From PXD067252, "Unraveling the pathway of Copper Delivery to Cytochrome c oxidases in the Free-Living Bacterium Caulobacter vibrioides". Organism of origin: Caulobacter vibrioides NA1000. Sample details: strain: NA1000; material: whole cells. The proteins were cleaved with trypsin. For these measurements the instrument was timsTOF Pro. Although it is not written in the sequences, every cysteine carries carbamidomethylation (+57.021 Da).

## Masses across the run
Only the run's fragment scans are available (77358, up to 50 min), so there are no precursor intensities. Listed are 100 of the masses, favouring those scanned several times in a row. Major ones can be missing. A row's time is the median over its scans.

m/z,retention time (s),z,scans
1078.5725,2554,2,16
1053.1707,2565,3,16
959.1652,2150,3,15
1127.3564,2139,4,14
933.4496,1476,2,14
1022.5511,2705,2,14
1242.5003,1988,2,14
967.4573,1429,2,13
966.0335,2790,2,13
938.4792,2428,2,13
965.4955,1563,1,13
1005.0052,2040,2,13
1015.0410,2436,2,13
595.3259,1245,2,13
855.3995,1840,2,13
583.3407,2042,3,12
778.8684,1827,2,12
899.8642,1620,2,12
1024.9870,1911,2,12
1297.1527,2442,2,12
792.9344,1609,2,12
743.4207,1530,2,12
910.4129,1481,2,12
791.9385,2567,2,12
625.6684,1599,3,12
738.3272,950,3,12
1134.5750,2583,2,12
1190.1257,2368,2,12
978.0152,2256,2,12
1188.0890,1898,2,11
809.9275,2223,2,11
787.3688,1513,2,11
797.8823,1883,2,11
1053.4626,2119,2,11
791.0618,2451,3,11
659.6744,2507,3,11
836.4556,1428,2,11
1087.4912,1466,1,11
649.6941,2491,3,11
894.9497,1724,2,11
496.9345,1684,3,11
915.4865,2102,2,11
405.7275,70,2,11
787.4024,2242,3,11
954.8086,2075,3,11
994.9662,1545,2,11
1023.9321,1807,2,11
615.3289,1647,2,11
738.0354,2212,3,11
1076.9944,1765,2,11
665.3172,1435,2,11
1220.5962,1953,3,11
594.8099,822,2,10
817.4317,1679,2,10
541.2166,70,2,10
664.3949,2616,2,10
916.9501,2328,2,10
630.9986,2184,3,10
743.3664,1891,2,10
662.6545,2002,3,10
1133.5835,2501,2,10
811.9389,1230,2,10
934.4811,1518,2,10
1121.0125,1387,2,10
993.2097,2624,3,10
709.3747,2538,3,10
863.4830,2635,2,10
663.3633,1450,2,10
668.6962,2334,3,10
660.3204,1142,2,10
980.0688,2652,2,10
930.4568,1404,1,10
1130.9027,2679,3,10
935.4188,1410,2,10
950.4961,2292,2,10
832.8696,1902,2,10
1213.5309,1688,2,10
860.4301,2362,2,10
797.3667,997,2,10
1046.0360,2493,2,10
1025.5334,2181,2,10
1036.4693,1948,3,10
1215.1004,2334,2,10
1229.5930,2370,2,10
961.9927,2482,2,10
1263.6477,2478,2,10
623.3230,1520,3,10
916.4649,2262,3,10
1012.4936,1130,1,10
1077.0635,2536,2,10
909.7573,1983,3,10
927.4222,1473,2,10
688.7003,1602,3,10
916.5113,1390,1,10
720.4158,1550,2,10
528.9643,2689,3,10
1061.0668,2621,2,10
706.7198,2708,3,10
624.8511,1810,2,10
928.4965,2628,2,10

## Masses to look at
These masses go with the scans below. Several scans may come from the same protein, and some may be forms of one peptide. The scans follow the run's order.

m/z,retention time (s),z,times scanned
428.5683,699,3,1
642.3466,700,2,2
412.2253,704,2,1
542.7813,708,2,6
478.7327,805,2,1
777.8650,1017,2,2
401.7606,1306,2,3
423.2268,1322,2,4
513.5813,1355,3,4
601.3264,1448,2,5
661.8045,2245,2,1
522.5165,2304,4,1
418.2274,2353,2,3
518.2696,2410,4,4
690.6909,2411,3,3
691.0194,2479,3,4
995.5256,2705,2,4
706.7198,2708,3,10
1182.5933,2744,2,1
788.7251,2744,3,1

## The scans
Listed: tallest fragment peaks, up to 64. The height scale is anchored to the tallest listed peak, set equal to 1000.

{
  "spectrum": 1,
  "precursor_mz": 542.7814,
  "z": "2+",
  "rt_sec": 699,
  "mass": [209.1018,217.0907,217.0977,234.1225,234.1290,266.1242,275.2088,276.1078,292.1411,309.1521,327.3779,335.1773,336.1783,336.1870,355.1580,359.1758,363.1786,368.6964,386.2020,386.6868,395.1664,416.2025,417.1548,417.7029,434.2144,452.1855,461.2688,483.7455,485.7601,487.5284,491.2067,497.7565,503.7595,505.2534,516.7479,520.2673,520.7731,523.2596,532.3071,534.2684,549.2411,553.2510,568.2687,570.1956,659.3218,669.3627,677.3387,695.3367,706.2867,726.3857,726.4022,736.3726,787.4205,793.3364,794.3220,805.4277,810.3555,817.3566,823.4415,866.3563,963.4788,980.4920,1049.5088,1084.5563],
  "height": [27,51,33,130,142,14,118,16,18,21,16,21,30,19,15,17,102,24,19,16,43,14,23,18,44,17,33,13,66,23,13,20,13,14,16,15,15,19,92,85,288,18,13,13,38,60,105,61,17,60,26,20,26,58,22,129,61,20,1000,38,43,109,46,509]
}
Ranked matches: {"NFPGHAADKK": 0.99}
Fragment annotation: 275.2088 y2; 461.2688 y4; 532.3071 y5; 669.3627 y6; 726.3857 y7; 823.4415 y8; 485.7601 y9++; 359.1758 b3; 553.2510 b5; 695.3367 b7; 810.3555 b8; 805.4277 y8-H2O; 793.3364 b8-NH3; 234.1225 a2; 534.2684 p-NH3++; 1084.5563 p; 209.1018 internal HA; 266.1242 internal GHA; 292.1411 internal PGH; 363.1786 internal PGHA; 386.2020 internal AADK; 395.1664 internal HAAD; 434.2144 internal PGHAA; 549.2411 internal PGHAAD

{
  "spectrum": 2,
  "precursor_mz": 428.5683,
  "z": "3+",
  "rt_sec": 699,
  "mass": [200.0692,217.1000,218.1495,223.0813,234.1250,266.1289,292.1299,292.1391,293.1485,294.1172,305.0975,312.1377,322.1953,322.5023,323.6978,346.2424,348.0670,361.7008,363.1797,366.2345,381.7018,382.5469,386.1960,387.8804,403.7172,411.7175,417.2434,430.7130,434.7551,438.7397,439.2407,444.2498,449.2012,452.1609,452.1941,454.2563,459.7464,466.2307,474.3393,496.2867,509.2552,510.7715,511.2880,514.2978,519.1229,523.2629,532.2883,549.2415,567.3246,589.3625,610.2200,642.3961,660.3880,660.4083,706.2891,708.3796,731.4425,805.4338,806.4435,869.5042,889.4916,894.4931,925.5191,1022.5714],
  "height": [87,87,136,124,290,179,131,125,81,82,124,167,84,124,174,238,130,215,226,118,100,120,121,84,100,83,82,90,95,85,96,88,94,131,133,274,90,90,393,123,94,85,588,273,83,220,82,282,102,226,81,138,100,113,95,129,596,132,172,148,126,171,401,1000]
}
Relative to scan 1, the neutral mass is about 199.13 Da heavier. Shifted by that mass: scan 1's y2 to 474.3393 (y4 here), y4 to 660.4083 (y6 here), y5 to 731.4425 (y7 here), y7 to 925.5191 (y9 here), y8 to 1022.5714 (y10 here).
Ranked matches: {"NFPGHAADKKAK": 0.99}
Fragment annotation: 218.1495 y2; 346.2424 y3; 474.3393 y4; 589.3625 y5; 660.4083 y6; 731.4425 y7; 434.7551 y8++; 925.5191 y9; 1022.5714 y10; 642.3961 y6-H2O; 322.1953 y6-NH3++; 454.2563 y9-H2O++; 234.1250 a2; 292.1391 internal PGH; 363.1797 internal PGHA; 549.2415 internal PGHAAD

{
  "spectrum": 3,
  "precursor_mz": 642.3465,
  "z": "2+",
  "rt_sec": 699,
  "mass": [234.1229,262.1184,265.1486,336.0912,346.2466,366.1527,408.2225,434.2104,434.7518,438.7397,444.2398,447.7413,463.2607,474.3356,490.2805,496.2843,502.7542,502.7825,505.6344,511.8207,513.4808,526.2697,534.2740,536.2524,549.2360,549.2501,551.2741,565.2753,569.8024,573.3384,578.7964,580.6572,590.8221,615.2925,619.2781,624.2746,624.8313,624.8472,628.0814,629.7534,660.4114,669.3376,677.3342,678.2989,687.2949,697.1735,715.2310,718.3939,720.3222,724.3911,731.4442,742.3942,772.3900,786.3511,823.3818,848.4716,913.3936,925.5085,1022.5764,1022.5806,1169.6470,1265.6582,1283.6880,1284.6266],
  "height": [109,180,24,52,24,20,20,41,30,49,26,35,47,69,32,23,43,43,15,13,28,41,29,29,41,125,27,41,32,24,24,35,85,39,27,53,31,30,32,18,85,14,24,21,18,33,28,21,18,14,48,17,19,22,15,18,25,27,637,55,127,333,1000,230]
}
The same neutral mass as scan 2, at another charge and at about the same time. Recurring here: scan 2's y3, y4, y6, y7, y8++, y9 and y10.
Ranked matches: {"NFPGHAADKKAK": 0.99}
Fragment annotation: 346.2466 y3; 474.3356 y4; 660.4114 y6; 731.4442 y7; 434.7518 y8++; 925.5085 y9; 463.2607 y9++; 1022.5764 y10; 1169.6470 y11; 262.1184 b2; 502.7825 y10-H2O++; 678.2989 b7-NH3; 234.1229 a2; 1283.6880 p

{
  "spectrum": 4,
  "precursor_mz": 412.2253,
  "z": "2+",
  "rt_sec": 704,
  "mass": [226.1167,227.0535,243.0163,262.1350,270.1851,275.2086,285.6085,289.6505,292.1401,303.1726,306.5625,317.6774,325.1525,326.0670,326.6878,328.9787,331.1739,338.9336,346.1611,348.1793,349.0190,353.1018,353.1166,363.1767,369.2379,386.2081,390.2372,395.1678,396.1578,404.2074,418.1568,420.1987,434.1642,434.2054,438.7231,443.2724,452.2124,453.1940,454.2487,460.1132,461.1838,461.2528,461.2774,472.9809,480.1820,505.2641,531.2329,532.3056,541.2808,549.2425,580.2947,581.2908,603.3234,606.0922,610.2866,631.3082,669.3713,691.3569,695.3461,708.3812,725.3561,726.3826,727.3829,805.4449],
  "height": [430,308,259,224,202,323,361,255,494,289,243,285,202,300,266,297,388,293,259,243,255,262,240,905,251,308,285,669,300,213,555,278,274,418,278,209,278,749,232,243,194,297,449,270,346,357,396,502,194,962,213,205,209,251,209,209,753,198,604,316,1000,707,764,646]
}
Relative to scan 1, the neutral mass is about 261.11 Da lighter. Recurring here: scan 1's y2, y4, y5, y6 and y7. Moved by the same mass: scan 1's b5 to 292.1401 (b3 here), b8 to 549.2425 (b6 here).
Ranked matches: {"PGHAADKK": 0.99}
Fragment annotation: 275.2086 y2; 390.2372 y3; 461.2774 y4; 532.3056 y5; 669.3713 y6; 726.3826 y7; 292.1401 b3; 363.1767 b4; 549.2425 b6; 708.3812 y7-H2O; 531.2329 b6-H2O; 395.1678 internal HAAD

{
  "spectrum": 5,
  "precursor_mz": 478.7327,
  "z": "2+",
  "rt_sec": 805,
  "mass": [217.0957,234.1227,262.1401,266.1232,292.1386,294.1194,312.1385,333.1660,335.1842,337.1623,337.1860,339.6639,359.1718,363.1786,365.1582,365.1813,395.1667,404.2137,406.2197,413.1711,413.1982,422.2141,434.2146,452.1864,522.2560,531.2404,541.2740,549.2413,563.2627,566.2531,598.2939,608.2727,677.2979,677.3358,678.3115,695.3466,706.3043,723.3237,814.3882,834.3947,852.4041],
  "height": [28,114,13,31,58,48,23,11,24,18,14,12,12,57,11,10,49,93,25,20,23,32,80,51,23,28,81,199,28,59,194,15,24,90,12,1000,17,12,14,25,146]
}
Against scan 1, this peptide measures about 128.10 Da lighter. The peaks in common include that scan's b3. Shifted by that mass: scan 1's y5 to 404.2137 (y4 here), y6 to 541.2740 (y5 here), y7 to 598.2939 (y6 here), y8 to 695.3466 (y7 here).
Ranked matches: {"NFPGHAADK": 0.99}
Fragment annotation: 262.1401 y2; 404.2137 y4; 541.2740 y5; 598.2939 y6; 695.3466 y7; 359.1718 b3; 677.3358 y7-H2O; 339.6639 y7-NH3++; 413.1982 y8-NH3++; 234.1227 a2; 266.1232 internal GHA; 292.1386 internal PGH; 337.1623 internal GHAA; 363.1786 internal PGHA; 395.1667 internal HAAD; 434.2146 internal PGHAA; 549.2413 internal PGHAAD

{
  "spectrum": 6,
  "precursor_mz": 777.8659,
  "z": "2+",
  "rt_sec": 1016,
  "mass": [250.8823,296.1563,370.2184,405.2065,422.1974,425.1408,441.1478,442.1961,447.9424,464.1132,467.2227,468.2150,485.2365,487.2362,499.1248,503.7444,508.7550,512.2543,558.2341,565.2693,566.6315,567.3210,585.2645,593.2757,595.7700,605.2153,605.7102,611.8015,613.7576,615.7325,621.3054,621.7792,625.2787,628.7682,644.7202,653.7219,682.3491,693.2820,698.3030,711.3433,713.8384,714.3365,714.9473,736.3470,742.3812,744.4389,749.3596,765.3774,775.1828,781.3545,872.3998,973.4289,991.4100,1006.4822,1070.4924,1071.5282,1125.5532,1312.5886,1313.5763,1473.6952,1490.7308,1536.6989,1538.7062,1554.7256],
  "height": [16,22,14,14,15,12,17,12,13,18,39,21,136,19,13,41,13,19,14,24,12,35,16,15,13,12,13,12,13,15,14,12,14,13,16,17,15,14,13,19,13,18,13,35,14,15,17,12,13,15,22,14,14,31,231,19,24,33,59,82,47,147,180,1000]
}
Ranked matches: {"QLAGDPM(ox)SGDTYRK": 0.99}
Fragment annotation: 567.3210 y4; 682.3491 y5; 973.4289 y8; 1070.4924 y9; 593.2757 y10++; 621.7792 y11++; 1313.5763 y12; 713.8384 y13++; 485.2365 b5; 296.1563 b3-NH3; 467.2227 b5-H2O; 468.2150 b5-NH3; 565.2693 b6-NH3; 1554.7256 p; 714.3365 y13++ isotope

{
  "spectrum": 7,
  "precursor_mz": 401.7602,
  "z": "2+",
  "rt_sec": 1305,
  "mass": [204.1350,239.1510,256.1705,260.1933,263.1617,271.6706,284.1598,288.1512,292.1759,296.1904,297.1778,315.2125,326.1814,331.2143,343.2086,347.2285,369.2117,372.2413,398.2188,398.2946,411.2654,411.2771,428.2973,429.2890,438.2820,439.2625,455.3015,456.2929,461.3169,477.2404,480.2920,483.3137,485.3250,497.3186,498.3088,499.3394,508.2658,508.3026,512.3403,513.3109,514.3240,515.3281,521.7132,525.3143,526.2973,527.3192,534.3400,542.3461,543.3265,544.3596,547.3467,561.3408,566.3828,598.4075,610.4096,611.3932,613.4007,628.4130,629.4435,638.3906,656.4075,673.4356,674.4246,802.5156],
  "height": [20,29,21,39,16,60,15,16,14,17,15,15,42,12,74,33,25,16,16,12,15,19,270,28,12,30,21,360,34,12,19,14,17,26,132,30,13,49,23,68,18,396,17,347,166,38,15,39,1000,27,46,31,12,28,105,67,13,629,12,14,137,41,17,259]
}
Ranked matches: {"RVSLSIK": 0.99}
Fragment annotation: 260.1933 y2; 347.2285 y3; 547.3467 y5; 343.2086 b3; 456.2929 b4; 543.3265 b5; 656.4075 b6; 239.1510 b2-NH3; 326.1814 b3-NH3; 438.2820 b4-H2O; 439.2625 b4-NH3; 525.3143 b5-H2O; 526.2973 b5-NH3; 263.1617 b5-H2O++; 315.2125 a3; 428.2973 a4; 515.3281 a5; 628.4130 a6; 802.5156 p

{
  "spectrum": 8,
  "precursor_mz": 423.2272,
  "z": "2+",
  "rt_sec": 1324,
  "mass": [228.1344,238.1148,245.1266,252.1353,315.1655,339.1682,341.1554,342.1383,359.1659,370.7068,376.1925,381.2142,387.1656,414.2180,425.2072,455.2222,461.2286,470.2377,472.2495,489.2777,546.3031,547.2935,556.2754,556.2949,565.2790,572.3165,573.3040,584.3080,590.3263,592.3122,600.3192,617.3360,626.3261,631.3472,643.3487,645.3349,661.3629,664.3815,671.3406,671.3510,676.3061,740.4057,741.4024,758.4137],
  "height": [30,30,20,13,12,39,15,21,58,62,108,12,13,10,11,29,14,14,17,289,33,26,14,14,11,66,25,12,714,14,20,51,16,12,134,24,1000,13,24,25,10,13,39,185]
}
Ranked matches: no confident match

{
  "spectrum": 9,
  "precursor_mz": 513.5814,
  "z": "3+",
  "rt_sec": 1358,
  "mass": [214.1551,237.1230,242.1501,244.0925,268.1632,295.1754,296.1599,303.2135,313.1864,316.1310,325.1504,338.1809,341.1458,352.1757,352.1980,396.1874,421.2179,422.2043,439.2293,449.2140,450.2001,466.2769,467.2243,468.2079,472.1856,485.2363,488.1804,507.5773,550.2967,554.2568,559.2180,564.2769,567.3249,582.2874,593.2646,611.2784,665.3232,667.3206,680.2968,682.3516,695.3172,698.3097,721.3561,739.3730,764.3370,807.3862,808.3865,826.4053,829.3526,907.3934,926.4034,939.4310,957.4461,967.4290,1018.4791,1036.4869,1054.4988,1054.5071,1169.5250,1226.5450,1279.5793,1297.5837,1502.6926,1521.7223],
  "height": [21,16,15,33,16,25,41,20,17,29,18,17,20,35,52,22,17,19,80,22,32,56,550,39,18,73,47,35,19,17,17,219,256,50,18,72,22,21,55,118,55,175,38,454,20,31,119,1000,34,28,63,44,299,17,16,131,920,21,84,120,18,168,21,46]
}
Relative to scan 6, this peptide measures about 15.99 Da lighter. Shared peaks include scan 6's b5, y4 and y5. Moved by the same mass: scan 6's y8 to 957.4461, y9 to 1054.4988, y12 to 1297.5837.
Ranked matches: {"QLAGDPMSGDTYRK": 0.99}
Fragment annotation: 303.2135 y2; 466.2769 y3; 567.3249 y4; 682.3516 y5; 739.3730 y6; 826.4053 y7; 957.4461 y8; 1054.4988 y9; 1169.5250 y10; 1226.5450 y11; 1297.5837 y12; 242.1501 b2; 313.1864 b3; 485.2363 b5; 582.2874 b6; 550.2967 y4-NH3; 665.3232 y5-NH3; 721.3561 y6-H2O; 808.3865 y7-H2O; 939.4310 y8-H2O; 1036.4869 y9-H2O; 1279.5793 y12-H2O; 295.1754 b3-H2O; 296.1599 b3-NH3; 352.1980 b4-H2O; 467.2243 b5-H2O; 468.2079 b5-NH3; 564.2769 b6-H2O; 695.3172 b7-H2O; 214.1551 a2; 507.5773 p-H2O+++; 244.0925 internal AGD; 316.1310 internal PMS; 341.1458 internal AGDP; 421.2179 internal TYR; 488.1804 internal PMSGD

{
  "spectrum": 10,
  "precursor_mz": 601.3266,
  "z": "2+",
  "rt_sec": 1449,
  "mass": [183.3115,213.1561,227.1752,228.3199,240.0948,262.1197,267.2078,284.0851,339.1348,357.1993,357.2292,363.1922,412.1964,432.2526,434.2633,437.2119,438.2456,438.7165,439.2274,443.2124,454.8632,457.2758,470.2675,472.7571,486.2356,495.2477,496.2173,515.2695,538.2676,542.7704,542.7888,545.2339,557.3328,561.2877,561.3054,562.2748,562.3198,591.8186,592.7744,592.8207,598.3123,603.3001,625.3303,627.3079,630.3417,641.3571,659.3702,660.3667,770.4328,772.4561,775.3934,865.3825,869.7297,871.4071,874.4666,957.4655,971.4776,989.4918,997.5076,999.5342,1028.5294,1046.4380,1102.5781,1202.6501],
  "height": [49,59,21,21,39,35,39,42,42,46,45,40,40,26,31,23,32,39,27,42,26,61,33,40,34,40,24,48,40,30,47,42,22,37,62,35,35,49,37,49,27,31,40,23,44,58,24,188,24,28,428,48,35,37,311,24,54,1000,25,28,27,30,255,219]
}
Ranked matches: {"VLDVDVEKER": 0.99}
Fragment annotation: 432.2526 y3; 561.3054 y4; 660.3667 y5; 775.3934 y6; 874.4666 y7; 989.4918 y8; 495.2477 y8++; 1102.5781 y9; 213.1561 b2; 641.3571 b6; 971.4776 y8-H2O; 486.2356 y8-H2O++; 542.7888 y9-H2O++; 592.8207 p-NH3++; 443.2124 internal LDVD

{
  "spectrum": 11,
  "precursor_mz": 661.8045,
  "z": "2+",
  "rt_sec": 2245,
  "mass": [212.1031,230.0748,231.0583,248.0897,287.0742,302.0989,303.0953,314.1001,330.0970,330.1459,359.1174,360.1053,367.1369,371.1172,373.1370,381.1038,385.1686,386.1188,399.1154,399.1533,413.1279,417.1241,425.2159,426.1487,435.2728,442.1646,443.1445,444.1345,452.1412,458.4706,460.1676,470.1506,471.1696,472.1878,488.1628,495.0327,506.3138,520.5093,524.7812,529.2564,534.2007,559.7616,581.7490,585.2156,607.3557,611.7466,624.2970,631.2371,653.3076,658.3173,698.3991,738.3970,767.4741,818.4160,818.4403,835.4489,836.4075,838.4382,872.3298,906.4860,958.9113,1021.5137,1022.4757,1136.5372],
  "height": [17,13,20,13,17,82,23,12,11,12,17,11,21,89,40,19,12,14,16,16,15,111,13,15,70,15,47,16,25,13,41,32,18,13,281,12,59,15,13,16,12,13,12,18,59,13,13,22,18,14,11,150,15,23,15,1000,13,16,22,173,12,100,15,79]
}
Ranked matches: {"GEDDAPMTAFIR": 0.99}
Fragment annotation: 435.2728 y3; 506.3138 y4; 607.3557 y5; 738.3970 y6; 835.4489 y7; 906.4860 y8; 1021.5137 y9; 1136.5372 y10; 302.0989 b3; 417.1241 b4; 488.1628 b5; 585.2156 b6; 818.4160 y7-NH3; 399.1154 b4-H2O; 470.1506 b5-H2O; 460.1676 a5; 330.1459 internal PMT; 360.1053 internal EDD; 399.1533 internal DDAP

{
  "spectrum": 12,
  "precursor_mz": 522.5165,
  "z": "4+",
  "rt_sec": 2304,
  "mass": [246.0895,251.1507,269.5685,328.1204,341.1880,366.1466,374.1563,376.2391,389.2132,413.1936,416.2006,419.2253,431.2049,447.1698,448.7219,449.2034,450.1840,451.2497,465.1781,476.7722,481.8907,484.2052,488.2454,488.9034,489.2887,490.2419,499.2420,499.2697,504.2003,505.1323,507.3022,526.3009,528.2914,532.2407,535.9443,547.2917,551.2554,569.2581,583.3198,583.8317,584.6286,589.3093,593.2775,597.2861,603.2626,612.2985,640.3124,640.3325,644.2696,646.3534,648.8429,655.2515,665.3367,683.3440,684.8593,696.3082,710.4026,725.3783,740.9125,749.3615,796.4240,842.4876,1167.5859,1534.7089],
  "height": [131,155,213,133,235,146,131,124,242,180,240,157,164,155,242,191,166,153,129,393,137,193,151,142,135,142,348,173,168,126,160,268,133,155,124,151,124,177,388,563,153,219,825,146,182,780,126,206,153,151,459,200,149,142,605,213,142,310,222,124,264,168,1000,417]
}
Ranked matches: {"STIM(ox)PQFVGLTFGVHN(deam)GHK": 0.85, "something else": 0.15}
Fragment annotation: 341.1880 y3; 593.2775 y5; 749.3615 y7; 448.7219 y8++; 499.2420 y9++; 1167.5859 y11; 449.2034 b4; 490.2419 y9-H2O++; 419.2253 internal GLTF; 447.1698 internal HN(deam)GH

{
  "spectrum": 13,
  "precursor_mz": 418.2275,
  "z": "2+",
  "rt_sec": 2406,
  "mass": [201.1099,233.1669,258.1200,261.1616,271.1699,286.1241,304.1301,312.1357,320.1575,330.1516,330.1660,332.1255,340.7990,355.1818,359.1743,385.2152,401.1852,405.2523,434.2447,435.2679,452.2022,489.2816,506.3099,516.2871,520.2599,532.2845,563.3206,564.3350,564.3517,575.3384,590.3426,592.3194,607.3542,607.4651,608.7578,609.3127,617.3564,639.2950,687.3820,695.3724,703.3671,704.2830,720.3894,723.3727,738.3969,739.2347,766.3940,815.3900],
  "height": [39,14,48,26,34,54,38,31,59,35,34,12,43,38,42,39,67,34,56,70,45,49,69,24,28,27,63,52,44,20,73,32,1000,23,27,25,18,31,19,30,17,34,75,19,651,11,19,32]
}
Relative to scan 11, this peptide measures about 487.15 Da lighter. The peaks in common include that scan's y3, y4, y5 and y6.
Ranked matches: {"PMTAFIR": 0.95}
Fragment annotation: 435.2679 y3; 506.3099 y4; 607.3542 y5; 738.3969 y6; 330.1516 b3; 401.1852 b4; 489.2816 y4-NH3; 720.3894 y6-H2O; 312.1357 b3-H2O; 233.1669 internal FI-CO; 261.1616 internal FI; 286.1241 internal MTA-H2O; 304.1301 internal MTA

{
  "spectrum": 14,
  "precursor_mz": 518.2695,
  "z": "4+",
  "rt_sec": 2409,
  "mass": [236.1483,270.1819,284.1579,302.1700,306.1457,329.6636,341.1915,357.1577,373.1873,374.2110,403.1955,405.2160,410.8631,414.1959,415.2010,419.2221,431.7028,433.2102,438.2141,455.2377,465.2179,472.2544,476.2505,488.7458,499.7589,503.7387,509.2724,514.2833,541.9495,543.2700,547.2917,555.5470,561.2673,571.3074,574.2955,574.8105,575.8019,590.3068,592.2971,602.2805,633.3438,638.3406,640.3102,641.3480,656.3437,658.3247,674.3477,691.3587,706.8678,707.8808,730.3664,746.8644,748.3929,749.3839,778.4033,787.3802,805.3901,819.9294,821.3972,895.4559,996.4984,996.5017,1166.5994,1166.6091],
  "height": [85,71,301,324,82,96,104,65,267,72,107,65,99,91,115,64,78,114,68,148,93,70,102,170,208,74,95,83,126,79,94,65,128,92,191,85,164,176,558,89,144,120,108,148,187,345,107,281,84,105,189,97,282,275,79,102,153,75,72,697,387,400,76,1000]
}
Ranked matches: {"STIMPQFVGLTFGVHNGHK": 0.99}
Fragment annotation: 341.1915 y3; 455.2377 y4; 592.2971 y5; 691.3587 y6; 748.3929 y7; 895.4559 y8; 996.5017 y9; 1166.6091 y11; 633.3438 y12++; 706.8678 y13++; 590.3068 y16+++; 302.1700 b3; 433.2102 b4; 658.3247 b6; 805.3901 b7; 438.2141 y4-NH3; 674.3477 y6-NH3; 574.8105 y11-H2O++; 284.1579 b3-H2O; 415.2010 b4-H2O; 640.3102 b6-H2O; 787.3802 b7-H2O; 405.2160 a4; 270.1819 internal VGL; 306.1457 internal TFG; 357.1577 internal MPQ; 373.1873 internal PQF; 472.2544 internal PQFV

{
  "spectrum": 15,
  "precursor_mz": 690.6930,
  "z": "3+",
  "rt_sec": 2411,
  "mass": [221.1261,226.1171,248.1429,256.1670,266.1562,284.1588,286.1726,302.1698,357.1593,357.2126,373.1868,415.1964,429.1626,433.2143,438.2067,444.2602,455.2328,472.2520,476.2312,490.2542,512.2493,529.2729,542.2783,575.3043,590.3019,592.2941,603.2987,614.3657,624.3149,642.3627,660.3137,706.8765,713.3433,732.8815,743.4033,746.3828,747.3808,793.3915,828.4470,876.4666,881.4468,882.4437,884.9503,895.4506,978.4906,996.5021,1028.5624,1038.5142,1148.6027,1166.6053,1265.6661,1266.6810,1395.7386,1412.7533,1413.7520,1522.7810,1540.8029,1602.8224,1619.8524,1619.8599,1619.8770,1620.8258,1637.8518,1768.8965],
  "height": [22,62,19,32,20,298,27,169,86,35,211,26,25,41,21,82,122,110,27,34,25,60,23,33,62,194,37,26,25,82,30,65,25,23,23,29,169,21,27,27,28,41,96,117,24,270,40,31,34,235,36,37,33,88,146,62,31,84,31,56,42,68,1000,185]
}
Same neutral mass as scan 14, in a different charge state and at about the same time. Recurring here: scan 14's b4, y4, y5, y8, y9, y11, y13++ and y16+++.
Ranked matches: {"STIMPQFVGLTFGVHNGHK": 0.99}
Fragment annotation: 455.2328 y4; 592.2941 y5; 895.4506 y8; 996.5021 y9; 1166.6053 y11; 1265.6661 y12; 1412.7533 y13; 706.8765 y13++; 1540.8029 y14; 1637.8518 y15; 1768.8965 y16; 884.9503 y16++; 590.3019 y16+++; 302.1698 b3; 433.2143 b4; 438.2067 y4-NH3; 978.4906 y9-H2O; 1148.6027 y11-H2O; 1522.7810 y14-H2O; 1619.8524 y15-H2O; 1620.8258 y15-NH3; 284.1588 b3-H2O; 415.1964 b4-H2O; 512.2493 b5-H2O; 226.1171 internal PQ; 357.1593 internal MPQ; 373.1868 internal PQF; 472.2520 internal PQFV; 529.2729 internal PQFVG; 642.3627 internal PQFVGL; 1413.7520 y13 isotope

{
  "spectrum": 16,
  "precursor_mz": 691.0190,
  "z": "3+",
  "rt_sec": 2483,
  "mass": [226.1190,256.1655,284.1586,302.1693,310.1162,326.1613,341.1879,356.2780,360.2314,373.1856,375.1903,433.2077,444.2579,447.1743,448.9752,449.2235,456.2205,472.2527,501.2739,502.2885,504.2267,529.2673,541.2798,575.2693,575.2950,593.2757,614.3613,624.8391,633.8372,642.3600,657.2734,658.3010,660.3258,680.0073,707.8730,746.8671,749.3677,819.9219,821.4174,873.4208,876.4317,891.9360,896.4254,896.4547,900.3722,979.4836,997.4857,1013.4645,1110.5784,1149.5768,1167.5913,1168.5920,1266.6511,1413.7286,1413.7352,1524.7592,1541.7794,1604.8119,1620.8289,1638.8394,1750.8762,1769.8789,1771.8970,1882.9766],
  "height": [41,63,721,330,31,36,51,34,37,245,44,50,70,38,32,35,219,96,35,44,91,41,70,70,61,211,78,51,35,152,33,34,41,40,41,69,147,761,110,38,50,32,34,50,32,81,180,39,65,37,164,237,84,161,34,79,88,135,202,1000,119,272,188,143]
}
Relative to scan 15, the neutral mass is about 0.98 Da heavier. Recurring here: that scan's b3 and b4. Shifted by that mass: that scan's y4 to 456.2205, y5 to 593.2757, y8 to 896.4254, y9 to 997.4857, y11 to 1167.5913.
Ranked matches: {"STIMPQFVGLTFGVHN(deam)GHK": 0.98}
Fragment annotation: 341.1879 y3; 456.2205 y4; 593.2757 y5; 749.3677 y7; 375.1903 y7++; 896.4254 y8; 997.4857 y9; 1110.5784 y10; 1167.5913 y11; 1266.6511 y12; 633.8372 y12++; 1413.7286 y13; 1541.7794 y14; 1638.8394 y15; 819.9219 y15++; 1769.8789 y16; 1882.9766 y17; 302.1693 b3; 433.2077 b4; 979.4836 y9-H2O; 1149.5768 y11-H2O; 575.2950 y11-H2O++; 624.8391 y12-H2O++; 1524.7592 y14-NH3; 1620.8289 y15-H2O; 876.4317 y16-H2O++; 284.1586 b3-H2O; 226.1190 internal PQ; 310.1162 internal HN(deam)G; 373.1856 internal PQF; 447.1743 internal HN(deam)GH; 472.2527 internal PQFV; 504.2267 internal MPQF; 642.3600 internal PQFVGL; 1168.5920 y11 isotope

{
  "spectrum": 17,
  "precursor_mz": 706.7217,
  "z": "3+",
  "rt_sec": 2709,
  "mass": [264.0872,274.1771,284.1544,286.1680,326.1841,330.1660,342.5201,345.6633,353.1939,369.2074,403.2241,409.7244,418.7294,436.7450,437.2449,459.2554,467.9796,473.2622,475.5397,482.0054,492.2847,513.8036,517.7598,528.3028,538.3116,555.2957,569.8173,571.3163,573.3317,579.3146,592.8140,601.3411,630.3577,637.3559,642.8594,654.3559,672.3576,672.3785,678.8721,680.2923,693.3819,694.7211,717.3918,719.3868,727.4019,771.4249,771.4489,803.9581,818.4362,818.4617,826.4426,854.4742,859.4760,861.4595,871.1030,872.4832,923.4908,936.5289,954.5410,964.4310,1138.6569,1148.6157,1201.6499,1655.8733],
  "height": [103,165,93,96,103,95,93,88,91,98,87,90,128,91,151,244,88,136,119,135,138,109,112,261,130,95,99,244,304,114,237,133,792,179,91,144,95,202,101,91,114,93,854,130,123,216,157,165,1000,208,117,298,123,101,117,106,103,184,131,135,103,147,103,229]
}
Ranked matches: {"KNQTVTVTVTEVTSGGIEVR": 0.99}
Fragment annotation: 403.2241 y3; 573.3317 y5; 630.3577 y6; 717.3918 y7; 818.4362 y8; 409.7244 y8++; 459.2554 y9++; 571.3163 b5; 286.1680 b5++; 672.3576 b6; 771.4249 b7; 872.4832 b8; 436.7450 b8++; 1201.6499 b11; 353.1939 b3-H2O; 654.3559 b6-H2O; 854.4742 b8-H2O; 954.5410 b9-NH3; 592.8140 b11-NH3++; 330.1660 internal VTE

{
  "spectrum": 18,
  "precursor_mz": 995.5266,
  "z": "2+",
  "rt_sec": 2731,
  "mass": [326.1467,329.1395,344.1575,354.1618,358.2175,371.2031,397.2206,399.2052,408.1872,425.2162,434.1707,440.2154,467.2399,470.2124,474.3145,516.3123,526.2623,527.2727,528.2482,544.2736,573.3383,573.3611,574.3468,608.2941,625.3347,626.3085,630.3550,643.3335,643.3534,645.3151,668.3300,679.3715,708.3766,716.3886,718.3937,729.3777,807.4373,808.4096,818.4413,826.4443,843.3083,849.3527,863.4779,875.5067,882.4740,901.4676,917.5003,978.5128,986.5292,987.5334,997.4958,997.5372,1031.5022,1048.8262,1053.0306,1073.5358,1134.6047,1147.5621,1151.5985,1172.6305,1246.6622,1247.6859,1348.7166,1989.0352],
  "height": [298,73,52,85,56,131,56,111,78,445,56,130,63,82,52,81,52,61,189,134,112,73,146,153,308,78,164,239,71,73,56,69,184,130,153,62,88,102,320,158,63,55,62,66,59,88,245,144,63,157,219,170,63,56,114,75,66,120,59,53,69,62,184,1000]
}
Relative to scan 17, the neutral mass is about 128.10 Da lighter. Shared peaks include scan 17's y5, y6 and y8. Moved by the same mass: that scan's b7 to 643.3335 (b6 here), b11 to 1073.5358 (b10 here).
Ranked matches: {"NQTVTVTVTEVTSGGIEVR": 0.99}
Fragment annotation: 516.3123 y4; 573.3383 y5; 630.3550 y6; 818.4413 y8; 917.5003 y9; 1246.6622 y12; 344.1575 b3; 544.2736 b5; 643.3335 b6; 1073.5358 b10; 1172.6305 b11; 326.1467 b3-H2O; 425.2162 b4-H2O; 526.2623 b5-H2O; 625.3347 b6-H2O; 626.3085 b6-NH3; 826.4443 b8-NH3; 986.5292 p-H2O++

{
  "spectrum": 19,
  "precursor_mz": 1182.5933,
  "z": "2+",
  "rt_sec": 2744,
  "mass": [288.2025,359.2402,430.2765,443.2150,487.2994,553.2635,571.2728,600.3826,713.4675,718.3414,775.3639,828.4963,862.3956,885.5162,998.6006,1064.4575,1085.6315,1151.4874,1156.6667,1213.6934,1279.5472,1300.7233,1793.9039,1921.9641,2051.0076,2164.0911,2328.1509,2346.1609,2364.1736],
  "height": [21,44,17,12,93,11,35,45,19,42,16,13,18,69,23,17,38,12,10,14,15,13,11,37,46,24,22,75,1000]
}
Ranked matches: {"EAIEQFGSSDSGASLGDILGAALR": 0.99}
Fragment annotation: 288.2025 y2; 359.2402 y3; 430.2765 y4; 487.2994 y5; 600.3826 y6; 713.4675 y7; 828.4963 y8; 885.5162 y9; 998.6006 y10; 1085.6315 y11; 1156.6667 y12; 1213.6934 y13; 1300.7233 y14; 1793.9039 y19; 1921.9641 y20; 2051.0076 y21; 2164.0911 y22; 443.2150 b4; 571.2728 b5; 718.3414 b6; 775.3639 b7; 862.3956 b8; 1064.4575 b10; 1151.4874 b11; 1279.5472 b13; 553.2635 b5-H2O; 2364.1736 p

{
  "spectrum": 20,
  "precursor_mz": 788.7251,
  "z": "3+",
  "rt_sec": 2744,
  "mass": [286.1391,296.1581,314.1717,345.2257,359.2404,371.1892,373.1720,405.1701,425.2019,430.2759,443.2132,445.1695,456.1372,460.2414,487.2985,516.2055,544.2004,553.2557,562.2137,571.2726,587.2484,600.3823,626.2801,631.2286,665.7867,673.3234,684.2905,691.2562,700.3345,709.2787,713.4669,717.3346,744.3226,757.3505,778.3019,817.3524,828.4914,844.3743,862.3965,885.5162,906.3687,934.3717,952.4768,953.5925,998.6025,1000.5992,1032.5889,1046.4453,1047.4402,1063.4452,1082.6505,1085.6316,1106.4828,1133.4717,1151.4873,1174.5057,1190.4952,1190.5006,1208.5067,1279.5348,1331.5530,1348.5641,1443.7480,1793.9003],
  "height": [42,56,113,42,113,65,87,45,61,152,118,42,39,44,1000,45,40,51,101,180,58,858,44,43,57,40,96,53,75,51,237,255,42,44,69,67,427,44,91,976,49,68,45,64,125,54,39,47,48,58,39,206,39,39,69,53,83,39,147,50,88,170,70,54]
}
Same neutral mass as scan 19, at another charge and at about the same time. Recurring here: scan 19's y5, y6, y7, y8, y9, y10, y11 and y19.
Ranked matches: {"EAIEQFGSSDSGASLGDILGAALR": 0.99}
Fragment annotation: 359.2404 y3; 430.2759 y4; 487.2985 y5; 600.3823 y6; 713.4669 y7; 828.4914 y8; 885.5162 y9; 998.6025 y10; 1085.6316 y11; 1793.9003 y19; 314.1717 b3; 443.2132 b4; 571.2726 b5; 862.3965 b8; 1151.4873 b11; 1208.5067 b12; 1279.5348 b13; 952.4768 y20-H2O++; 296.1581 b3-H2O; 425.2019 b4-H2O; 700.3345 b6-H2O; 757.3505 b7-H2O; 1046.4453 b10-H2O; 1133.4717 b11-H2O; 1190.4952 b12-H2O; 1348.5641 b14-H2O; 286.1391 internal LGD; 373.1720 internal SLGD; 1047.4402 b10-H2O isotope

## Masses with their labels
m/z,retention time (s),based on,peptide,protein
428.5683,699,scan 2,NFPGHAADKKAK,rpsS
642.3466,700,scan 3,NFPGHAADKKAK,rpsS
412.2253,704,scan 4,PGHAADKK,rpsS
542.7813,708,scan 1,NFPGHAADKK,rpsS
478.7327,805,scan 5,NFPGHAADK,rpsS
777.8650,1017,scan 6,QLAGDPM(ox)SGDTYRK,30S ribosomal protein S1 (A0A0H3CCW5)
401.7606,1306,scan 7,RVSLSIK,30S ribosomal protein S1 (A0A0H3CCW5)
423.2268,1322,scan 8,unknown,-
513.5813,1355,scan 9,QLAGDPMSGDTYRK,30S ribosomal protein S1 (A0A0H3CCW5)
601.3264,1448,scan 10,VLDVDVEKER,30S ribosomal protein S1 (A0A0H3CCW5)
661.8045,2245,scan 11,GEDDAPMTAFIR,30S ribosomal protein S1 (A0A0H3CCW5)
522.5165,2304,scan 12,STIM(ox)PQFVGLTFGVHN(deam)GHK,rpsS
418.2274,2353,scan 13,PMTAFIR,30S ribosomal protein S1 (A0A0H3CCW5)
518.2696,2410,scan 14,STIMPQFVGLTFGVHNGHK,rpsS
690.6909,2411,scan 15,STIMPQFVGLTFGVHNGHK,rpsS
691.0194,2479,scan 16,STIMPQFVGLTFGVHN(deam)GHK,rpsS
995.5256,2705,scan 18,NQTVTVTVTEVTSGGIEVR,30S ribosomal protein S1 (A0A0H3CCW5)
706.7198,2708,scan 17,KNQTVTVTVTEVTSGGIEVR,30S ribosomal protein S1 (A0A0H3CCW5)
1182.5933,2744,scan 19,EAIEQFGSSDSGASLGDILGAALR,30S ribosomal protein S1 (A0A0H3CCW5)
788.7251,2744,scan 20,EAIEQFGSSDSGASLGDILGAALR,30S ribosomal protein S1 (A0A0H3CCW5)

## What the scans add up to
- Scans 1, 2, 3, 4, 5, 12, 14, 15 and 16: 5 peptides of Small ribosomal subunit protein uS19 (rpsS, B8H4D8). These scans cover residues 38-56 and 79-90 of its 92 residues.
- Scans 6, 7, 9, 10, 11, 13, 17, 18, 19 and 20: 8 peptides of 30S ribosomal protein S1 (CCNA_03702, A0A0H3CCW5). These scans cover residues 429-438, 445-477, 479-490, 525-531 and 540-563 of its 569 residues.